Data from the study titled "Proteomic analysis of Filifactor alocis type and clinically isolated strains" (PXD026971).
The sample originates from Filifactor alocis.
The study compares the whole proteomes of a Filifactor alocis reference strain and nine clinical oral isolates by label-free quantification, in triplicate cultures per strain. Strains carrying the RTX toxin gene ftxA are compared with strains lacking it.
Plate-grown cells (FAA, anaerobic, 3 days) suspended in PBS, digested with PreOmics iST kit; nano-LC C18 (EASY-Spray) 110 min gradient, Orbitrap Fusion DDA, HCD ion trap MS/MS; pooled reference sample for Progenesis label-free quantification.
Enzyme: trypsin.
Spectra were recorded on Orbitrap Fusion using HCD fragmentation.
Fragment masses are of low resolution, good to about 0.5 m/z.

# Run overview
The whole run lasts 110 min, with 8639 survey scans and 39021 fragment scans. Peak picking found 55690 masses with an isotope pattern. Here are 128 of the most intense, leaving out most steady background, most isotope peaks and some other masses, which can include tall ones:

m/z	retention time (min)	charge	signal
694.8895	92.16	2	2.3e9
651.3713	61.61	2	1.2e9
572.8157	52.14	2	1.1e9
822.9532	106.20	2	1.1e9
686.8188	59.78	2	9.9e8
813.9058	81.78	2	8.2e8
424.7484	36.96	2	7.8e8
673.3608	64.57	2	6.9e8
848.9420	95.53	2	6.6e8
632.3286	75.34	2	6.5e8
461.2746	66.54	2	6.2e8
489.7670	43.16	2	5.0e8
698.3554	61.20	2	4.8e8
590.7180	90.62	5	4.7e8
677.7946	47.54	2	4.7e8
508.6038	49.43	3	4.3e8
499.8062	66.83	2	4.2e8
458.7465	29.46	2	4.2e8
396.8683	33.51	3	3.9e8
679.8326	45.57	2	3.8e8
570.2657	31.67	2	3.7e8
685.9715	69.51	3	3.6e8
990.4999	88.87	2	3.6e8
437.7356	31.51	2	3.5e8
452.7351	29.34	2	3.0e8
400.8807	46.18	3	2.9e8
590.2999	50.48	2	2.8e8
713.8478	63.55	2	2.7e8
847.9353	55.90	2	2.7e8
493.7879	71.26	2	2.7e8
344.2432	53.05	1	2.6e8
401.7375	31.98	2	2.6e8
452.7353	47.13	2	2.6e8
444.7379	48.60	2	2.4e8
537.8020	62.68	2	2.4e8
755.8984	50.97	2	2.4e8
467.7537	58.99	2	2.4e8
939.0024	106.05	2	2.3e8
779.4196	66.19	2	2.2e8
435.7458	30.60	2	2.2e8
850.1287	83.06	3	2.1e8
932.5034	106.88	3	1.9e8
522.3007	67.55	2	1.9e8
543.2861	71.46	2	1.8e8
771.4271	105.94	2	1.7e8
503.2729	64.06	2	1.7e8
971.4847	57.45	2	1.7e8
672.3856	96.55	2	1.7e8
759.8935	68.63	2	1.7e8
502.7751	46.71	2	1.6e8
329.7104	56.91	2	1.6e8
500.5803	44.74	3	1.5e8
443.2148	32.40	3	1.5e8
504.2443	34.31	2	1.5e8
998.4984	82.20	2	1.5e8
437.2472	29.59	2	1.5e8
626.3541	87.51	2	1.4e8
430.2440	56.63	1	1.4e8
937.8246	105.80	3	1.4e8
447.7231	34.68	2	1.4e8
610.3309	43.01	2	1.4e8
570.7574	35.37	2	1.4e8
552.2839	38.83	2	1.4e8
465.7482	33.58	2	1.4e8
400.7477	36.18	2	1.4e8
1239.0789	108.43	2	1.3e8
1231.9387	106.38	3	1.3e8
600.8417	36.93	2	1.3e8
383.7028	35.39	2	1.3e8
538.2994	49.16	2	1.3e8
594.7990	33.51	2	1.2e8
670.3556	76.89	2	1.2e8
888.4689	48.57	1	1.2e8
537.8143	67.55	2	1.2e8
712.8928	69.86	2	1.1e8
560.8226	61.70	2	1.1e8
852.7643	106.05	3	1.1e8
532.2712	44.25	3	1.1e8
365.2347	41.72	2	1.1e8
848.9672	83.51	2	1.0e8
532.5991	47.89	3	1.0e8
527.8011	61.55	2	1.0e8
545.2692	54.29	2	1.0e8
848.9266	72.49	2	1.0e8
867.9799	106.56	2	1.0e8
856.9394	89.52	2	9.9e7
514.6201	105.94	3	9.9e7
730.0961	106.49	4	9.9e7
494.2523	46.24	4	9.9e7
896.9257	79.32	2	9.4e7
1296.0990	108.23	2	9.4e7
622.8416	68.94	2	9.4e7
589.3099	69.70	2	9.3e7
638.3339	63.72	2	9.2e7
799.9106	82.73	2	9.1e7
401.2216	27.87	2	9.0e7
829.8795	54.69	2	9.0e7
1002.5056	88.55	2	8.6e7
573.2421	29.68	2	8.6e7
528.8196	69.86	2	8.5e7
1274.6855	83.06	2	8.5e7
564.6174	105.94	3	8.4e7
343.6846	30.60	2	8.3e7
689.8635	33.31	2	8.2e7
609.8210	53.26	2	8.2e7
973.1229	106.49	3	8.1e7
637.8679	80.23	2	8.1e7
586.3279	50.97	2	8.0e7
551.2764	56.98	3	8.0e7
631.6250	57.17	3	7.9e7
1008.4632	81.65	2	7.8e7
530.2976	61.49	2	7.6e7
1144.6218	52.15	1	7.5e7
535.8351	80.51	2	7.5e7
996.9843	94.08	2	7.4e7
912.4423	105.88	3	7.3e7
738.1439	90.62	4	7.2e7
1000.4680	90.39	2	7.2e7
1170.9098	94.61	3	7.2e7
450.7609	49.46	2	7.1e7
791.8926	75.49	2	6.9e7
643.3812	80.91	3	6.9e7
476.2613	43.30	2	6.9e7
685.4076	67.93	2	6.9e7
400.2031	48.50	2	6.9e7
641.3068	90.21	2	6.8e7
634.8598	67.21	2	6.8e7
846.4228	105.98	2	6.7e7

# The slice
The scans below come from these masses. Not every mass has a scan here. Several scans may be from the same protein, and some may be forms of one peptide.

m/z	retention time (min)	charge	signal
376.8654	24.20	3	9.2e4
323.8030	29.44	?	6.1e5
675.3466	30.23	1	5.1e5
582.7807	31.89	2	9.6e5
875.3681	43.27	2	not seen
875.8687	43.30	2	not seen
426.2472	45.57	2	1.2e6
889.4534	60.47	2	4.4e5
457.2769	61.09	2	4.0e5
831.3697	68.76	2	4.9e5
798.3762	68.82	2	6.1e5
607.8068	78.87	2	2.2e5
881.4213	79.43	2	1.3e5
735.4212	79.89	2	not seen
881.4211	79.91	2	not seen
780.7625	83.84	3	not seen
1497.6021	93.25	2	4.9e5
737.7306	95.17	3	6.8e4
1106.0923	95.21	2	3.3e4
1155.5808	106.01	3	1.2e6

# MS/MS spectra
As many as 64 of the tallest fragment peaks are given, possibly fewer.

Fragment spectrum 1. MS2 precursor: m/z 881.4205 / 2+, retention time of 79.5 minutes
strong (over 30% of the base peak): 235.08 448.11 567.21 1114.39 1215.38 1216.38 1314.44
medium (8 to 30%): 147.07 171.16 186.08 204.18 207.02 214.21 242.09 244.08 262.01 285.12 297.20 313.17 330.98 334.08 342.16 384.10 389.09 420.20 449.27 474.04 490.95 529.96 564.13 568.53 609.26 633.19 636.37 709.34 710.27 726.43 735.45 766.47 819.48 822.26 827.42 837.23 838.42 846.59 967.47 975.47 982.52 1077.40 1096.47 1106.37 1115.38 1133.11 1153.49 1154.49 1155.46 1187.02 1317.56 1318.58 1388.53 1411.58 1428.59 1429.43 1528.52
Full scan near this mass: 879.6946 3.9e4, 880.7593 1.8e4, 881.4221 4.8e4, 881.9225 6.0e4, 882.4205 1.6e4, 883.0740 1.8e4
Annotation: 147.07 -> y1+, 207.02 -> a2+, 235.08 -> b2+, 244.08 -> y2-H2O+, 262.01 -> y2+, 334.08 -> b3+, 420.20 -> y4+ or a4+, 448.11 -> b4+, 449.27 -> b4+ isotope, 567.21 -> y5+, 709.34 -> y7+, 838.42 -> y8+, 967.47 -> y9+, 1096.47 -> y10-H2O+ or a10+, 1106.37 -> b10-H2O+, 1114.39 -> y10+, 1115.38 -> y10+ isotope, 1215.38 -> y11+, 1216.38 -> y11+ isotope, 1314.44 -> y12+, 1411.58 -> y13-NH3+, 1428.59 -> y13+, 1429.43 -> y13+ isotope
Candidate: YAVNVTFEEAAFGTDK
Probability correct: 99%
From: Chaperone protein DnaJ (dnaJ, D6GR88)

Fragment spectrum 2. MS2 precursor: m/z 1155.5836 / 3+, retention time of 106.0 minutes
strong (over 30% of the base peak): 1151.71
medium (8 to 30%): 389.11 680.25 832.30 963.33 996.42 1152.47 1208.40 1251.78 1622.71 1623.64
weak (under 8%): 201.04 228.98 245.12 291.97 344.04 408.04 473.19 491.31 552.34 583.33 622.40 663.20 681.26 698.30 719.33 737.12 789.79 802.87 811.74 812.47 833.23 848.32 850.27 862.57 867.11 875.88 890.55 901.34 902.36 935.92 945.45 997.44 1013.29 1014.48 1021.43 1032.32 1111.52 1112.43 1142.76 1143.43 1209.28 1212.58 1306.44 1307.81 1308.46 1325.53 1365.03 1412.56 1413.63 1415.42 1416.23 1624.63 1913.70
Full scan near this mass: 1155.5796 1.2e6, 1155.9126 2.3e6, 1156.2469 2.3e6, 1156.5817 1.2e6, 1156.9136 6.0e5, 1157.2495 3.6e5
Annotation: 201.04 -> a2+, 228.98 -> b2+, 344.04 -> b3+, 473.19 -> b4+, 583.33 -> y5+, 663.20 -> y12++, 680.25 -> y6-H2O+, 698.30 -> y6+, 719.33 -> b6-H2O+, 737.12 -> b6+, 802.87 -> y15-H2O++, 811.74 -> y15++, 832.30 -> b7-H2O+, 833.23 -> b7-H2O+ isotope, 850.27 -> b7+, 875.88 -> y16++, 945.45 -> b8-H2O+, 963.33 -> b8+, 996.42 -> y9+, 997.44 -> y9+ isotope, 1021.43 -> y18++, 1032.32 -> b9-H2O+, 1111.52 -> y10+, 1151.71 -> y20++, 1208.40 -> y21++, 1212.58 -> y11+, 1251.78 -> y22++, 1325.53 -> y12+, 1412.56 -> y13+, 1413.63 -> y13+ isotope, 1415.42 -> y25++, 1622.71 -> y15+, 1623.64 -> y15+ isotope, 1913.70 -> y17+
Candidate: DLDEYTLLSIPYQYQPISLTDGQLDSHALR
Probability correct: 99%
From: Outer membrane efflux protein (HMPREF0389_01547, D6GTV8)

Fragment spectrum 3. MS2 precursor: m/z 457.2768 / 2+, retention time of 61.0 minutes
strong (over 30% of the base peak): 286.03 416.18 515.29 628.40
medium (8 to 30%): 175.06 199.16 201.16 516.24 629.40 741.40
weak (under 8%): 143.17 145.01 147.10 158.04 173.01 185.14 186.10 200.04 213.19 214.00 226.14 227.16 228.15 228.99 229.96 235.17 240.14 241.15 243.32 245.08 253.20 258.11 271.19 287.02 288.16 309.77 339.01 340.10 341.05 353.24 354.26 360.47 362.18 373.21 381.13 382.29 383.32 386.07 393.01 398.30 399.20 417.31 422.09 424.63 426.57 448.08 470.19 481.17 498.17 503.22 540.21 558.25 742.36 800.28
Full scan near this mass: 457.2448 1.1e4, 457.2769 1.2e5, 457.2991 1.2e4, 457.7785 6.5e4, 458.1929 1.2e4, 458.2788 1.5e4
Annotation: 145.01 -> a2+, 158.04 -> y1-NH3+, 173.01 -> b2+, 175.06 -> y1+, 271.19 -> y2-NH3+, 286.03 -> b3+, 288.16 -> y2+, 381.13 -> b4-H2O+, 416.18 -> y3+, 417.31 -> y3+ isotope, 515.29 -> y4+, 516.24 -> y4+ isotope, 628.40 -> y5+, 629.40 -> y5+ isotope, 741.40 -> y6+, 742.36 -> y6+ isotope
Candidate: GDLLVQIR
Probability correct: 99%
From: Chaperone protein DnaJ (dnaJ, D6GR88)

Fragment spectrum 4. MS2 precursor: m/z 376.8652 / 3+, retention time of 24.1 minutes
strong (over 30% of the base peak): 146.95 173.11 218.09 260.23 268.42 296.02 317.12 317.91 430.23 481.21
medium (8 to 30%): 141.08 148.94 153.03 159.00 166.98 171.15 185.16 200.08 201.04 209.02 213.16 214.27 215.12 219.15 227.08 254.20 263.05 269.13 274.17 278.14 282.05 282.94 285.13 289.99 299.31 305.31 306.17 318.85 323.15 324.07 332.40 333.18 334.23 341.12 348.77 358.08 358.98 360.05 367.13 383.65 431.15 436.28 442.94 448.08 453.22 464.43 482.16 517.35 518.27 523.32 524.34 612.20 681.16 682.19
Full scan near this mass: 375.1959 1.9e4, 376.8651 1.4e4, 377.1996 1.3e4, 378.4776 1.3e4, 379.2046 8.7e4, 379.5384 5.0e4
Annotation: 146.95 -> y1+, 159.00 -> b2+, 200.08 -> y2-H2O+, 201.04 -> y2-NH3+, 218.09 -> y2+, 296.02 -> b3+, 317.12 -> y3+, 367.13 -> b4+, 430.23 -> y4+, 431.15 -> y4+ isotope, 481.21 -> b5+, 517.35 -> y5+, 612.20 -> b6+
Candidate: ASHANMSIVAK
Probability correct: 99%
From: Outer membrane efflux protein (HMPREF0389_01547, D6GTV8)

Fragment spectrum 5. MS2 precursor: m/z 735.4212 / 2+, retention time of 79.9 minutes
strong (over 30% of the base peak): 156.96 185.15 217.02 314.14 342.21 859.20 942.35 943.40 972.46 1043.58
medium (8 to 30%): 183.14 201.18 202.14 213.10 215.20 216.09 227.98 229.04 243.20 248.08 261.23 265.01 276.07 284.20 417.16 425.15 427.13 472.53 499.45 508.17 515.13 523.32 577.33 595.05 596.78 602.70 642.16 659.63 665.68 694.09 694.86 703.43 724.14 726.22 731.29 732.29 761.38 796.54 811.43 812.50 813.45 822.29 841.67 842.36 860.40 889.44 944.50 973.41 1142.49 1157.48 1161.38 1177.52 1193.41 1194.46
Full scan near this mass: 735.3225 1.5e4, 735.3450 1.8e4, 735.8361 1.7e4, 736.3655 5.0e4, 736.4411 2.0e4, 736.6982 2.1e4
Annotation: 156.96 -> a2+ or y1-H2O+, 185.15 -> b2+, 314.14 -> b3+, 417.16 -> y3+, 427.13 -> b4+, 726.22 -> prec-H2O++, 731.29 -> y6+, 732.29 -> y6+ isotope, 842.36 -> y7-NH3+, 859.20 -> y7+, 972.46 -> y8+, 973.41 -> y8+ isotope, 1043.58 -> y9+
Candidate: AIELAIQNSLEIR
Probability correct: 99%
From: Outer membrane efflux protein (HMPREF0389_01547, D6GTV8)

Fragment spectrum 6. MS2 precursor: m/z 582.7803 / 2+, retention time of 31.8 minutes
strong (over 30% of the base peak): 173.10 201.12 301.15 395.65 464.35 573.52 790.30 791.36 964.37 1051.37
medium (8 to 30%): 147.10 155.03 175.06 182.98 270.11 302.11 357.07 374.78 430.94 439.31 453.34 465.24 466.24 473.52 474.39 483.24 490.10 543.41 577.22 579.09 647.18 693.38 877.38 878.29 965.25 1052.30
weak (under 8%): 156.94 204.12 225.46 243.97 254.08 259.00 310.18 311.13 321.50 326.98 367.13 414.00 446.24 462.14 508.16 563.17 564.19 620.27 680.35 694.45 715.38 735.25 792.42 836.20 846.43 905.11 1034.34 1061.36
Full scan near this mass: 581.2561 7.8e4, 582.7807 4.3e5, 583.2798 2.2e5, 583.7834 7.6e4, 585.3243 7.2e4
Annotation: 147.10 -> y1+, 173.10 -> a2+, 182.98 -> b2-H2O+, 201.12 -> b2+, 204.12 -> y2+, 270.11 -> b3-H2O+, 301.15 -> y3+, 357.07 -> b4-H2O+, 395.65 -> y7++, 439.31 -> y8++, 446.24 -> y4-H2O+, 464.35 -> y4+, 465.24 -> y4+ isotope, 573.52 -> prec-H2O++, 693.38 -> y6+, 694.45 -> y6+ isotope, 790.30 -> y7+, 791.36 -> y7+ isotope, 846.43 -> b8-H2O+, 877.38 -> y8+, 878.29 -> y8+ isotope, 964.37 -> y9+, 965.25 -> y9+ isotope, 1034.34 -> y10-NH3+, 1051.37 -> y10+, 1052.30 -> y10+ isotope
Candidate: LSSSPNDYPGK
Probability correct: 99%
From: Outer membrane efflux protein (HMPREF0389_01547, D6GTV8)

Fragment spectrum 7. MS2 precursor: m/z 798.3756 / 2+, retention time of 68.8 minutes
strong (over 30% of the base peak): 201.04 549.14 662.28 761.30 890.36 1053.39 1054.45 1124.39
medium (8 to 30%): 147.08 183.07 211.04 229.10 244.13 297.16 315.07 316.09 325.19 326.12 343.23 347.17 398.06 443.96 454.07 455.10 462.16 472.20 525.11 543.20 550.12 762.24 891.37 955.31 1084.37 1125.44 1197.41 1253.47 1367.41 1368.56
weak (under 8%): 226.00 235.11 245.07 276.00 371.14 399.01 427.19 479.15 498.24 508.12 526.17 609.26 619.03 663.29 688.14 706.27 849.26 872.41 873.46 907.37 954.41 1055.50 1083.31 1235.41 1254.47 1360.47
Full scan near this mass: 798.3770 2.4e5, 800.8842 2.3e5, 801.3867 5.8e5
Annotation: 147.08 -> y1+, 201.04 -> a2+, 211.04 -> b2-H2O+, 229.10 -> b2+, 276.00 -> y2+, 315.07 -> a3+, 325.19 -> b3-H2O+, 343.23 -> b3+, 347.17 -> y3+, 454.07 -> b4-H2O+, 462.16 -> y4+, 472.20 -> b4+, 525.11 -> b5-H2O+, 543.20 -> b5+, 549.14 -> y5+, 550.12 -> y5+ isotope, 662.28 -> y6+, 663.29 -> y6+ isotope, 688.14 -> b6-H2O+, 706.27 -> b6+, 761.30 -> y7+, 762.24 -> y7+ isotope, 872.41 -> y8-H2O+, 890.36 -> y8+, 891.37 -> y8+ isotope, 1053.39 -> y9+, 1054.45 -> y9+ isotope, 1124.39 -> y10+, 1125.44 -> y10+ isotope, 1235.41 -> y11-H2O+, 1253.47 -> y11+, 1254.47 -> y11+ isotope, 1367.41 -> y12+, 1368.56 -> y12+ isotope
Candidate: EVNEAYEVLSDAEK
Probability correct: 99%
From: Chaperone protein DnaJ (dnaJ, D6GR88)

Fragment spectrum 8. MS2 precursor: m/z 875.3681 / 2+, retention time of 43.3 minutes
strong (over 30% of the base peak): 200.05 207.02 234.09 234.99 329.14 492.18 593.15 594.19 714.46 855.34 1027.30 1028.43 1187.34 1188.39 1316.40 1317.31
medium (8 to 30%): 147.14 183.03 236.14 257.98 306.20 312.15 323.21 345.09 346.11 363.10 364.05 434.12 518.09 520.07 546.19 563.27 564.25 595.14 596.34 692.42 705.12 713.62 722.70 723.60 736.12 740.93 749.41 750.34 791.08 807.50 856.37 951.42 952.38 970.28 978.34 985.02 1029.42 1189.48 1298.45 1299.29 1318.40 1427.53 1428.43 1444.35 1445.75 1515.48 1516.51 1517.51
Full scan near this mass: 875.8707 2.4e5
Annotation: 147.14 -> y1+, 207.02 -> a2+, 234.09 -> y2+, 234.99 -> b2+, 306.20 -> b3+, 345.09 -> y3-H2O+, 346.11 -> y3-NH3+, 363.10 -> y3+, 434.12 -> b4+, 492.18 -> y4+, 546.19 -> b5-NH3+, 563.27 -> b5+, 593.15 -> y5+, 594.19 -> y5+ isotope, 705.12 -> b6-H2O+, 722.70 -> y12++, 749.41 -> y13-H2O++, 855.34 -> y7+, 856.37 -> y7+ isotope, 952.38 -> y8-H2O+, 970.28 -> y8+, 1027.30 -> y9+, 1028.43 -> y9+ isotope, 1187.34 -> y10+, 1188.39 -> y10+ isotope, 1298.45 -> y11-H2O+, 1299.29 -> y11-H2O+ isotope, 1316.40 -> y11+, 1317.31 -> y11+ isotope, 1427.53 -> y12-NH3+, 1428.43 -> y12-NH3+ isotope, 1515.48 -> y13+, 1516.51 -> b13+, 1517.51 -> b13+ isotope
Candidate: AYAQEC(cam)GDYVTEESK
Probability correct: 99%
From: Chaperone protein DnaJ (dnaJ, D6GR88)

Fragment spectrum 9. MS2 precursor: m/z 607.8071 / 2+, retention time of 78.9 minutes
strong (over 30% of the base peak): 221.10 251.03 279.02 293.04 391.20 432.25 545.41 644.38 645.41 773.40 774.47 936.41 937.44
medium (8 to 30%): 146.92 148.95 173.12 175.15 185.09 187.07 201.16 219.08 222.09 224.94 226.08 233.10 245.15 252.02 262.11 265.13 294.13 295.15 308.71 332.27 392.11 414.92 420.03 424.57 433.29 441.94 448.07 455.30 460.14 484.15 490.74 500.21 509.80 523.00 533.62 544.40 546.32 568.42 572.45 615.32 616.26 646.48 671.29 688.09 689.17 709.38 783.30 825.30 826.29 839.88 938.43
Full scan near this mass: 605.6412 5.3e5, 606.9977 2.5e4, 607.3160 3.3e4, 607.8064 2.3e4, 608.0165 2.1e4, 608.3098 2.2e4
Annotation: 175.15 -> y1+, 251.03 -> a2+, 262.11 -> y2+, 279.02 -> b2+, 432.25 -> y4+, 433.29 -> y4+ isotope, 545.41 -> y5+, 546.32 -> y5+ isotope, 644.38 -> y6+, 645.41 -> y6+ isotope, 773.40 -> y7+, 774.47 -> y7+ isotope, 783.30 -> b6+, 936.41 -> y8+, 937.44 -> y8+ isotope
Candidate: DYYEVLGISR
Probability correct: 99%
From: Chaperone protein DnaJ (dnaJ, D6GR88)

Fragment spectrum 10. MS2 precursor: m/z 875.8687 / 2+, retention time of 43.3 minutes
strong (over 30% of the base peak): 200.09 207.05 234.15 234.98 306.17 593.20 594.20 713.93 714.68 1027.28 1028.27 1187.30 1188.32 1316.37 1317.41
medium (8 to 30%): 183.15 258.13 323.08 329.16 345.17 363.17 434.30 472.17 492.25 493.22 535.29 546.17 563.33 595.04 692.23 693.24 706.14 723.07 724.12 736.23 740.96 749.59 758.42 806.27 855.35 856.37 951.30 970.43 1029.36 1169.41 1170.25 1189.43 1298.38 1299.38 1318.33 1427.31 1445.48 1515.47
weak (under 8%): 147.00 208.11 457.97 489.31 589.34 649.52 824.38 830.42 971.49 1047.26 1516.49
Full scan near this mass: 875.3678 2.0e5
Annotation: 147.00 -> y1+, 207.05 -> a2+, 234.15 -> y2+, 234.98 -> b2+, 306.17 -> b3+, 345.17 -> y3-H2O+, 363.17 -> y3+, 434.30 -> b4+, 492.25 -> y4+, 493.22 -> y4+ isotope, 546.17 -> b5-NH3+, 563.33 -> b5+, 593.20 -> y5+, 594.20 -> y5+ isotope, 649.52 -> y11-H2O++, 692.23 -> y6+, 693.24 -> y6+ isotope, 706.14 -> b6-NH3+, 713.93 -> y12-H2O++, 723.07 -> b6+, 724.12 -> b6+ isotope, 758.42 -> y13++, 855.35 -> y7+, 856.37 -> y7+ isotope, 970.43 -> y8+, 971.49 -> y8+ isotope, 1027.28 -> y9+, 1028.27 -> y9+ isotope, 1169.41 -> y10-H2O+, 1187.30 -> y10+, 1188.32 -> y10+ isotope, 1298.38 -> y11-H2O+, 1299.38 -> y11-NH3+, 1316.37 -> y11+, 1317.41 -> y11+ isotope, 1515.47 -> y13+
Candidate: AYAQEC(cam)GDYVTEESK as its M+1 isotope
Probability correct: 99%
From: Chaperone protein DnaJ (dnaJ, D6GR88)

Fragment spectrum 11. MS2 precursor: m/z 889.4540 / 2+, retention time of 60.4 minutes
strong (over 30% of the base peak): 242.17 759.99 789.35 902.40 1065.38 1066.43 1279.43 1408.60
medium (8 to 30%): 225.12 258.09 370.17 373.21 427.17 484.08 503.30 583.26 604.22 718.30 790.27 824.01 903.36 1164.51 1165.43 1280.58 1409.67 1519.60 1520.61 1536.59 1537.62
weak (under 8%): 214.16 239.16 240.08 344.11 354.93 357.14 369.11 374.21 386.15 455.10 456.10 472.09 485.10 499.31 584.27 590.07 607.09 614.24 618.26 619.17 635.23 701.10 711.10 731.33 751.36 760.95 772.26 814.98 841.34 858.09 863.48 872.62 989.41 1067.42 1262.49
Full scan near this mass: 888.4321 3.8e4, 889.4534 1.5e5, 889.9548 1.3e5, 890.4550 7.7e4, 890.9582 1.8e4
Annotation: 214.16 -> a2+, 225.12 -> b2-NH3+, 242.17 -> b2+ or y2-H2O+, 357.14 -> y3-NH3+, 370.17 -> b3+, 386.15 -> y7-H2O++, 499.31 -> b4+, 503.30 -> y4+, 583.26 -> y10++, 604.22 -> y5+, 614.24 -> b5+, 718.30 -> y6+, 759.99 -> y13-H2O++, 772.26 -> y7-NH3+, 789.35 -> y7+, 790.27 -> y7+ isotope, 824.01 -> y14-H2O++, 902.40 -> y8+, 903.36 -> y8+ isotope, 989.41 -> b8+, 1065.38 -> y9+, 1066.43 -> y9+ isotope, 1164.51 -> y10+, 1165.43 -> y10+ isotope, 1262.49 -> y11-NH3+, 1279.43 -> y11+, 1280.58 -> y11+ isotope, 1408.60 -> y12+, 1409.67 -> y12+ isotope, 1519.60 -> y13-NH3+, 1520.61 -> y13-NH3+ isotope, 1536.59 -> y13+, 1537.62 -> y13+ isotope
Candidate: IQQEDVYIANTENLK
Probability correct: 99%
From: Outer membrane efflux protein (HMPREF0389_01547, D6GTV8)

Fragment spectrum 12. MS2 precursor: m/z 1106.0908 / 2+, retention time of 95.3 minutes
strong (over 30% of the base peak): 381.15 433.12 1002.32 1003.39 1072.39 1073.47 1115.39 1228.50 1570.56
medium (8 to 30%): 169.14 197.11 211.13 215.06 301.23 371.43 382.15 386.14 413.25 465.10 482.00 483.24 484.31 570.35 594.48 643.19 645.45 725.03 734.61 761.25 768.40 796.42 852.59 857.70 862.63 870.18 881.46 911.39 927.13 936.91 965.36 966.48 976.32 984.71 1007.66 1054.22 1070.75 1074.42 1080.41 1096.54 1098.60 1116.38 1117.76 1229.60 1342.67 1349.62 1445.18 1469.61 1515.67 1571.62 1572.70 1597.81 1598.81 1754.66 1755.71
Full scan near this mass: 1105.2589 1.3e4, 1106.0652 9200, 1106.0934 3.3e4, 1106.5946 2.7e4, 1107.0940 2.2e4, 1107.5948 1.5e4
Annotation: 386.14 -> a4+, 433.12 -> y4+, 870.18 -> b8+, 965.36 -> b9-H2O+, 966.48 -> b9-NH3+, 1002.32 -> y9+, 1003.39 -> y9+ isotope, 1096.54 -> b10+, 1115.39 -> y10+, 1116.38 -> y10+ isotope, 1228.50 -> y11+, 1229.60 -> y11+ isotope, 1469.61 -> y13+, 1597.81 -> y14+, 1598.81 -> y14+ isotope
Candidate: ENGISLQQLLIDQNLVSGNR
Probability correct: 99%
From: Outer membrane efflux protein (HMPREF0389_01547, D6GTV8)

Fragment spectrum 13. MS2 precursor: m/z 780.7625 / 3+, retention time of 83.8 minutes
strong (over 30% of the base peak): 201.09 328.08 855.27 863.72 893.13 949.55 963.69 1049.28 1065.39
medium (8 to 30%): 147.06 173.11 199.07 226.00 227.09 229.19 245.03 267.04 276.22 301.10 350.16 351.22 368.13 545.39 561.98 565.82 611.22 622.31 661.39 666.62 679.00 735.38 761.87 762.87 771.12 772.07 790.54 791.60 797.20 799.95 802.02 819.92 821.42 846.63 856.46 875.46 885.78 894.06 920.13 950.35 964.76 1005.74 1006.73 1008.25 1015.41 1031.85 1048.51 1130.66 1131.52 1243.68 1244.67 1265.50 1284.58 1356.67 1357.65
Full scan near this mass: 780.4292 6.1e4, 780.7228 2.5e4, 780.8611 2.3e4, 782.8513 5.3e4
Annotation: 147.06 -> y1+, 226.00 -> b2-H2O+, 301.10 -> b3+, 565.82 -> y10++, 622.31 -> y11++, 679.00 -> y12++, 735.38 -> y13++, 799.95 -> y14++, 863.72 -> y15++, 920.13 -> y16++, 963.69 -> y17++, 1015.41 -> y9+, 1048.51 -> y19++, 1130.66 -> y10+, 1243.68 -> y11+, 1244.67 -> y11+ isotope, 1356.67 -> y12+, 1357.65 -> y12+ isotope
Candidate: ENGISLQQLLIDQNLVSGNRK as its M+1 isotope
Probability correct: 98%
From: Outer membrane efflux protein (HMPREF0389_01547, D6GTV8)

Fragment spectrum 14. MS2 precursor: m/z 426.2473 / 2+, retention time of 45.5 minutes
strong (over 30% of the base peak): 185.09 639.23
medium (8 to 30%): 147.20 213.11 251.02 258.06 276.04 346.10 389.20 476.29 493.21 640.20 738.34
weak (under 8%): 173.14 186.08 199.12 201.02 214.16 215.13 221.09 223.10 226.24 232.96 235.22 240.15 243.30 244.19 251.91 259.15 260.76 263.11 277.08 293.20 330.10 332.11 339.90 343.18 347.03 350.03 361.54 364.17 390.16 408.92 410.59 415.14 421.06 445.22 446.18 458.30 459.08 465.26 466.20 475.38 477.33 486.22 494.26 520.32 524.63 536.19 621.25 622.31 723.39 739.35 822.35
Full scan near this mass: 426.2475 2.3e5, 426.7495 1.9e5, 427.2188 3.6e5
Annotation: 147.20 -> y1+, 185.09 -> a2+, 213.11 -> b2+, 258.06 -> y2-H2O+, 276.04 -> y2+, 389.20 -> y3+, 390.16 -> y3+ isotope, 458.30 -> y4-H2O+, 476.29 -> y4+, 477.33 -> y4+ isotope, 621.25 -> y5-H2O+, 639.23 -> y5+, 640.20 -> y5+ isotope, 738.34 -> y6+, 739.35 -> y6+ isotope
Candidate: LVYSLEK
Probability correct: 99%
From: Outer membrane efflux protein (HMPREF0389_01547, D6GTV8)

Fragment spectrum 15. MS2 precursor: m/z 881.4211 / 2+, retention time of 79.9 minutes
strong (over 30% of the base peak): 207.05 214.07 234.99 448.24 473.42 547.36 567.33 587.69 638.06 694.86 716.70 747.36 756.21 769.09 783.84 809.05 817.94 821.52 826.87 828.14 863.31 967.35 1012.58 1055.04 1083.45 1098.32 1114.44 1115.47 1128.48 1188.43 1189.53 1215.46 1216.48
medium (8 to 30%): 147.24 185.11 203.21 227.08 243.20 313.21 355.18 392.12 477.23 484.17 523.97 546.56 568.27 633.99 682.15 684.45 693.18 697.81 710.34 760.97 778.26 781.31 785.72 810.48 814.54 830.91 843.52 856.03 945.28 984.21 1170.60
Same precursor as scan 1 and at about the same time. Recurring here: that scan's b2+, b4+, y1+, y5+, y9+, y10+ and y11+.
Annotation: 147.24 -> y1+, 207.05 -> a2+, 234.99 -> b2+, 448.24 -> b4+, 484.17 -> y9++, 547.36 -> b5+, 567.33 -> y5+, 638.06 -> y6+, 778.26 -> b7-NH3+, 967.35 -> y9+, 1114.44 -> y10+, 1115.47 -> y10+ isotope, 1215.46 -> y11+, 1216.48 -> y11+ isotope
Candidate: YAVNVTFEEAAFGTDK
Probability correct: 99%
From: Chaperone protein DnaJ (dnaJ, D6GR88)

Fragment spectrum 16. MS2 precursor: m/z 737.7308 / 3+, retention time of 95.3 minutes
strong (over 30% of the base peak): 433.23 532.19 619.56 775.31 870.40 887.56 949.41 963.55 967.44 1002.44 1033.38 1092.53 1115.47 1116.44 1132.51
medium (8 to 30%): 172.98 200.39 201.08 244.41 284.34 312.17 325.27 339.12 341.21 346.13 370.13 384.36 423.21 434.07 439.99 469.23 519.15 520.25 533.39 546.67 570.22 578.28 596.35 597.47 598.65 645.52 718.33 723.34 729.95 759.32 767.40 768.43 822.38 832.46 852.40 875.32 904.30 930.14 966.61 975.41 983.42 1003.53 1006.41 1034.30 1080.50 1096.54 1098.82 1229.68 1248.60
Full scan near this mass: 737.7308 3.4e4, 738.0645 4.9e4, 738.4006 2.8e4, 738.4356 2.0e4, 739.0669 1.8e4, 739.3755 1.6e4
The same neutral mass as scan 12, at another charge and at about the same time. The peaks in common include that scan's b8+, b10+, y4+, y9+ and y10+.
Annotation: 346.13 -> y3+, 433.23 -> y4+, 434.07 -> y4+ isotope, 532.19 -> y5+, 596.35 -> b6-H2O+ or b11-H2O++, 645.52 -> y6+, 759.32 -> y7+, 852.40 -> b8-H2O+, 870.40 -> b8+, 887.56 -> y8+, 983.42 -> b9+, 1002.44 -> y9+, 1003.53 -> y9+ isotope, 1096.54 -> b10+, 1115.47 -> y10+
Candidate: ENGISLQQLLIDQNLVSGNR
Probability correct: 99%
From: Outer membrane efflux protein (HMPREF0389_01547, D6GTV8)

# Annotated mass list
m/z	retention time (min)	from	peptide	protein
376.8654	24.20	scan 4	ASHANMSIVAK	Outer membrane efflux protein (D6GTV8)
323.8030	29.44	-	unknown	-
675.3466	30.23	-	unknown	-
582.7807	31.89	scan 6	LSSSPNDYPGK	Outer membrane efflux protein (D6GTV8)
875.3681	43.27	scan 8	AYAQEC(cam)GDYVTEESK	dnaJ
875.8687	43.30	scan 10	AYAQEC(cam)GDYVTEESK as its M+1 isotope	dnaJ
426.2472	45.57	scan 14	LVYSLEK	Outer membrane efflux protein (D6GTV8)
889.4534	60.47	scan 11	IQQEDVYIANTENLK	Outer membrane efflux protein (D6GTV8)
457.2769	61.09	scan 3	GDLLVQIR	dnaJ
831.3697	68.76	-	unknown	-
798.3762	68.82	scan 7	EVNEAYEVLSDAEK	dnaJ
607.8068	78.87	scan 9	DYYEVLGISR	dnaJ
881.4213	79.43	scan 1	YAVNVTFEEAAFGTDK	dnaJ
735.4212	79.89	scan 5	AIELAIQNSLEIR	Outer membrane efflux protein (D6GTV8)
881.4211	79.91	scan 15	YAVNVTFEEAAFGTDK	dnaJ
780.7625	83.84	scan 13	ENGISLQQLLIDQNLVSGNRK as its M+1 isotope	Outer membrane efflux protein (D6GTV8)
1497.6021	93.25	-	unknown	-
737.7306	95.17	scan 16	ENGISLQQLLIDQNLVSGNR	Outer membrane efflux protein (D6GTV8)
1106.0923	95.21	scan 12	ENGISLQQLLIDQNLVSGNR	Outer membrane efflux protein (D6GTV8)
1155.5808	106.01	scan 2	DLDEYTLLSIPYQYQPISLTDGQLDSHALR	Outer membrane efflux protein (D6GTV8)

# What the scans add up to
- Scans 1, 3, 7, 8, 9, 10 and 15: 5 peptides of Chaperone protein DnaJ (dnaJ, D6GR88). These scans cover residues 5-14, 49-62, 123-138, 250-257 and 351-365 of its 376 residues.
- Scans 2, 4, 5, 6, 11, 12, 13, 14 and 16: 8 peptides of Outer membrane efflux protein (HMPREF0389_01547, D6GTV8). These scans cover residues 36-48, 71-81, 88-94 and 198-274 of its 366 residues.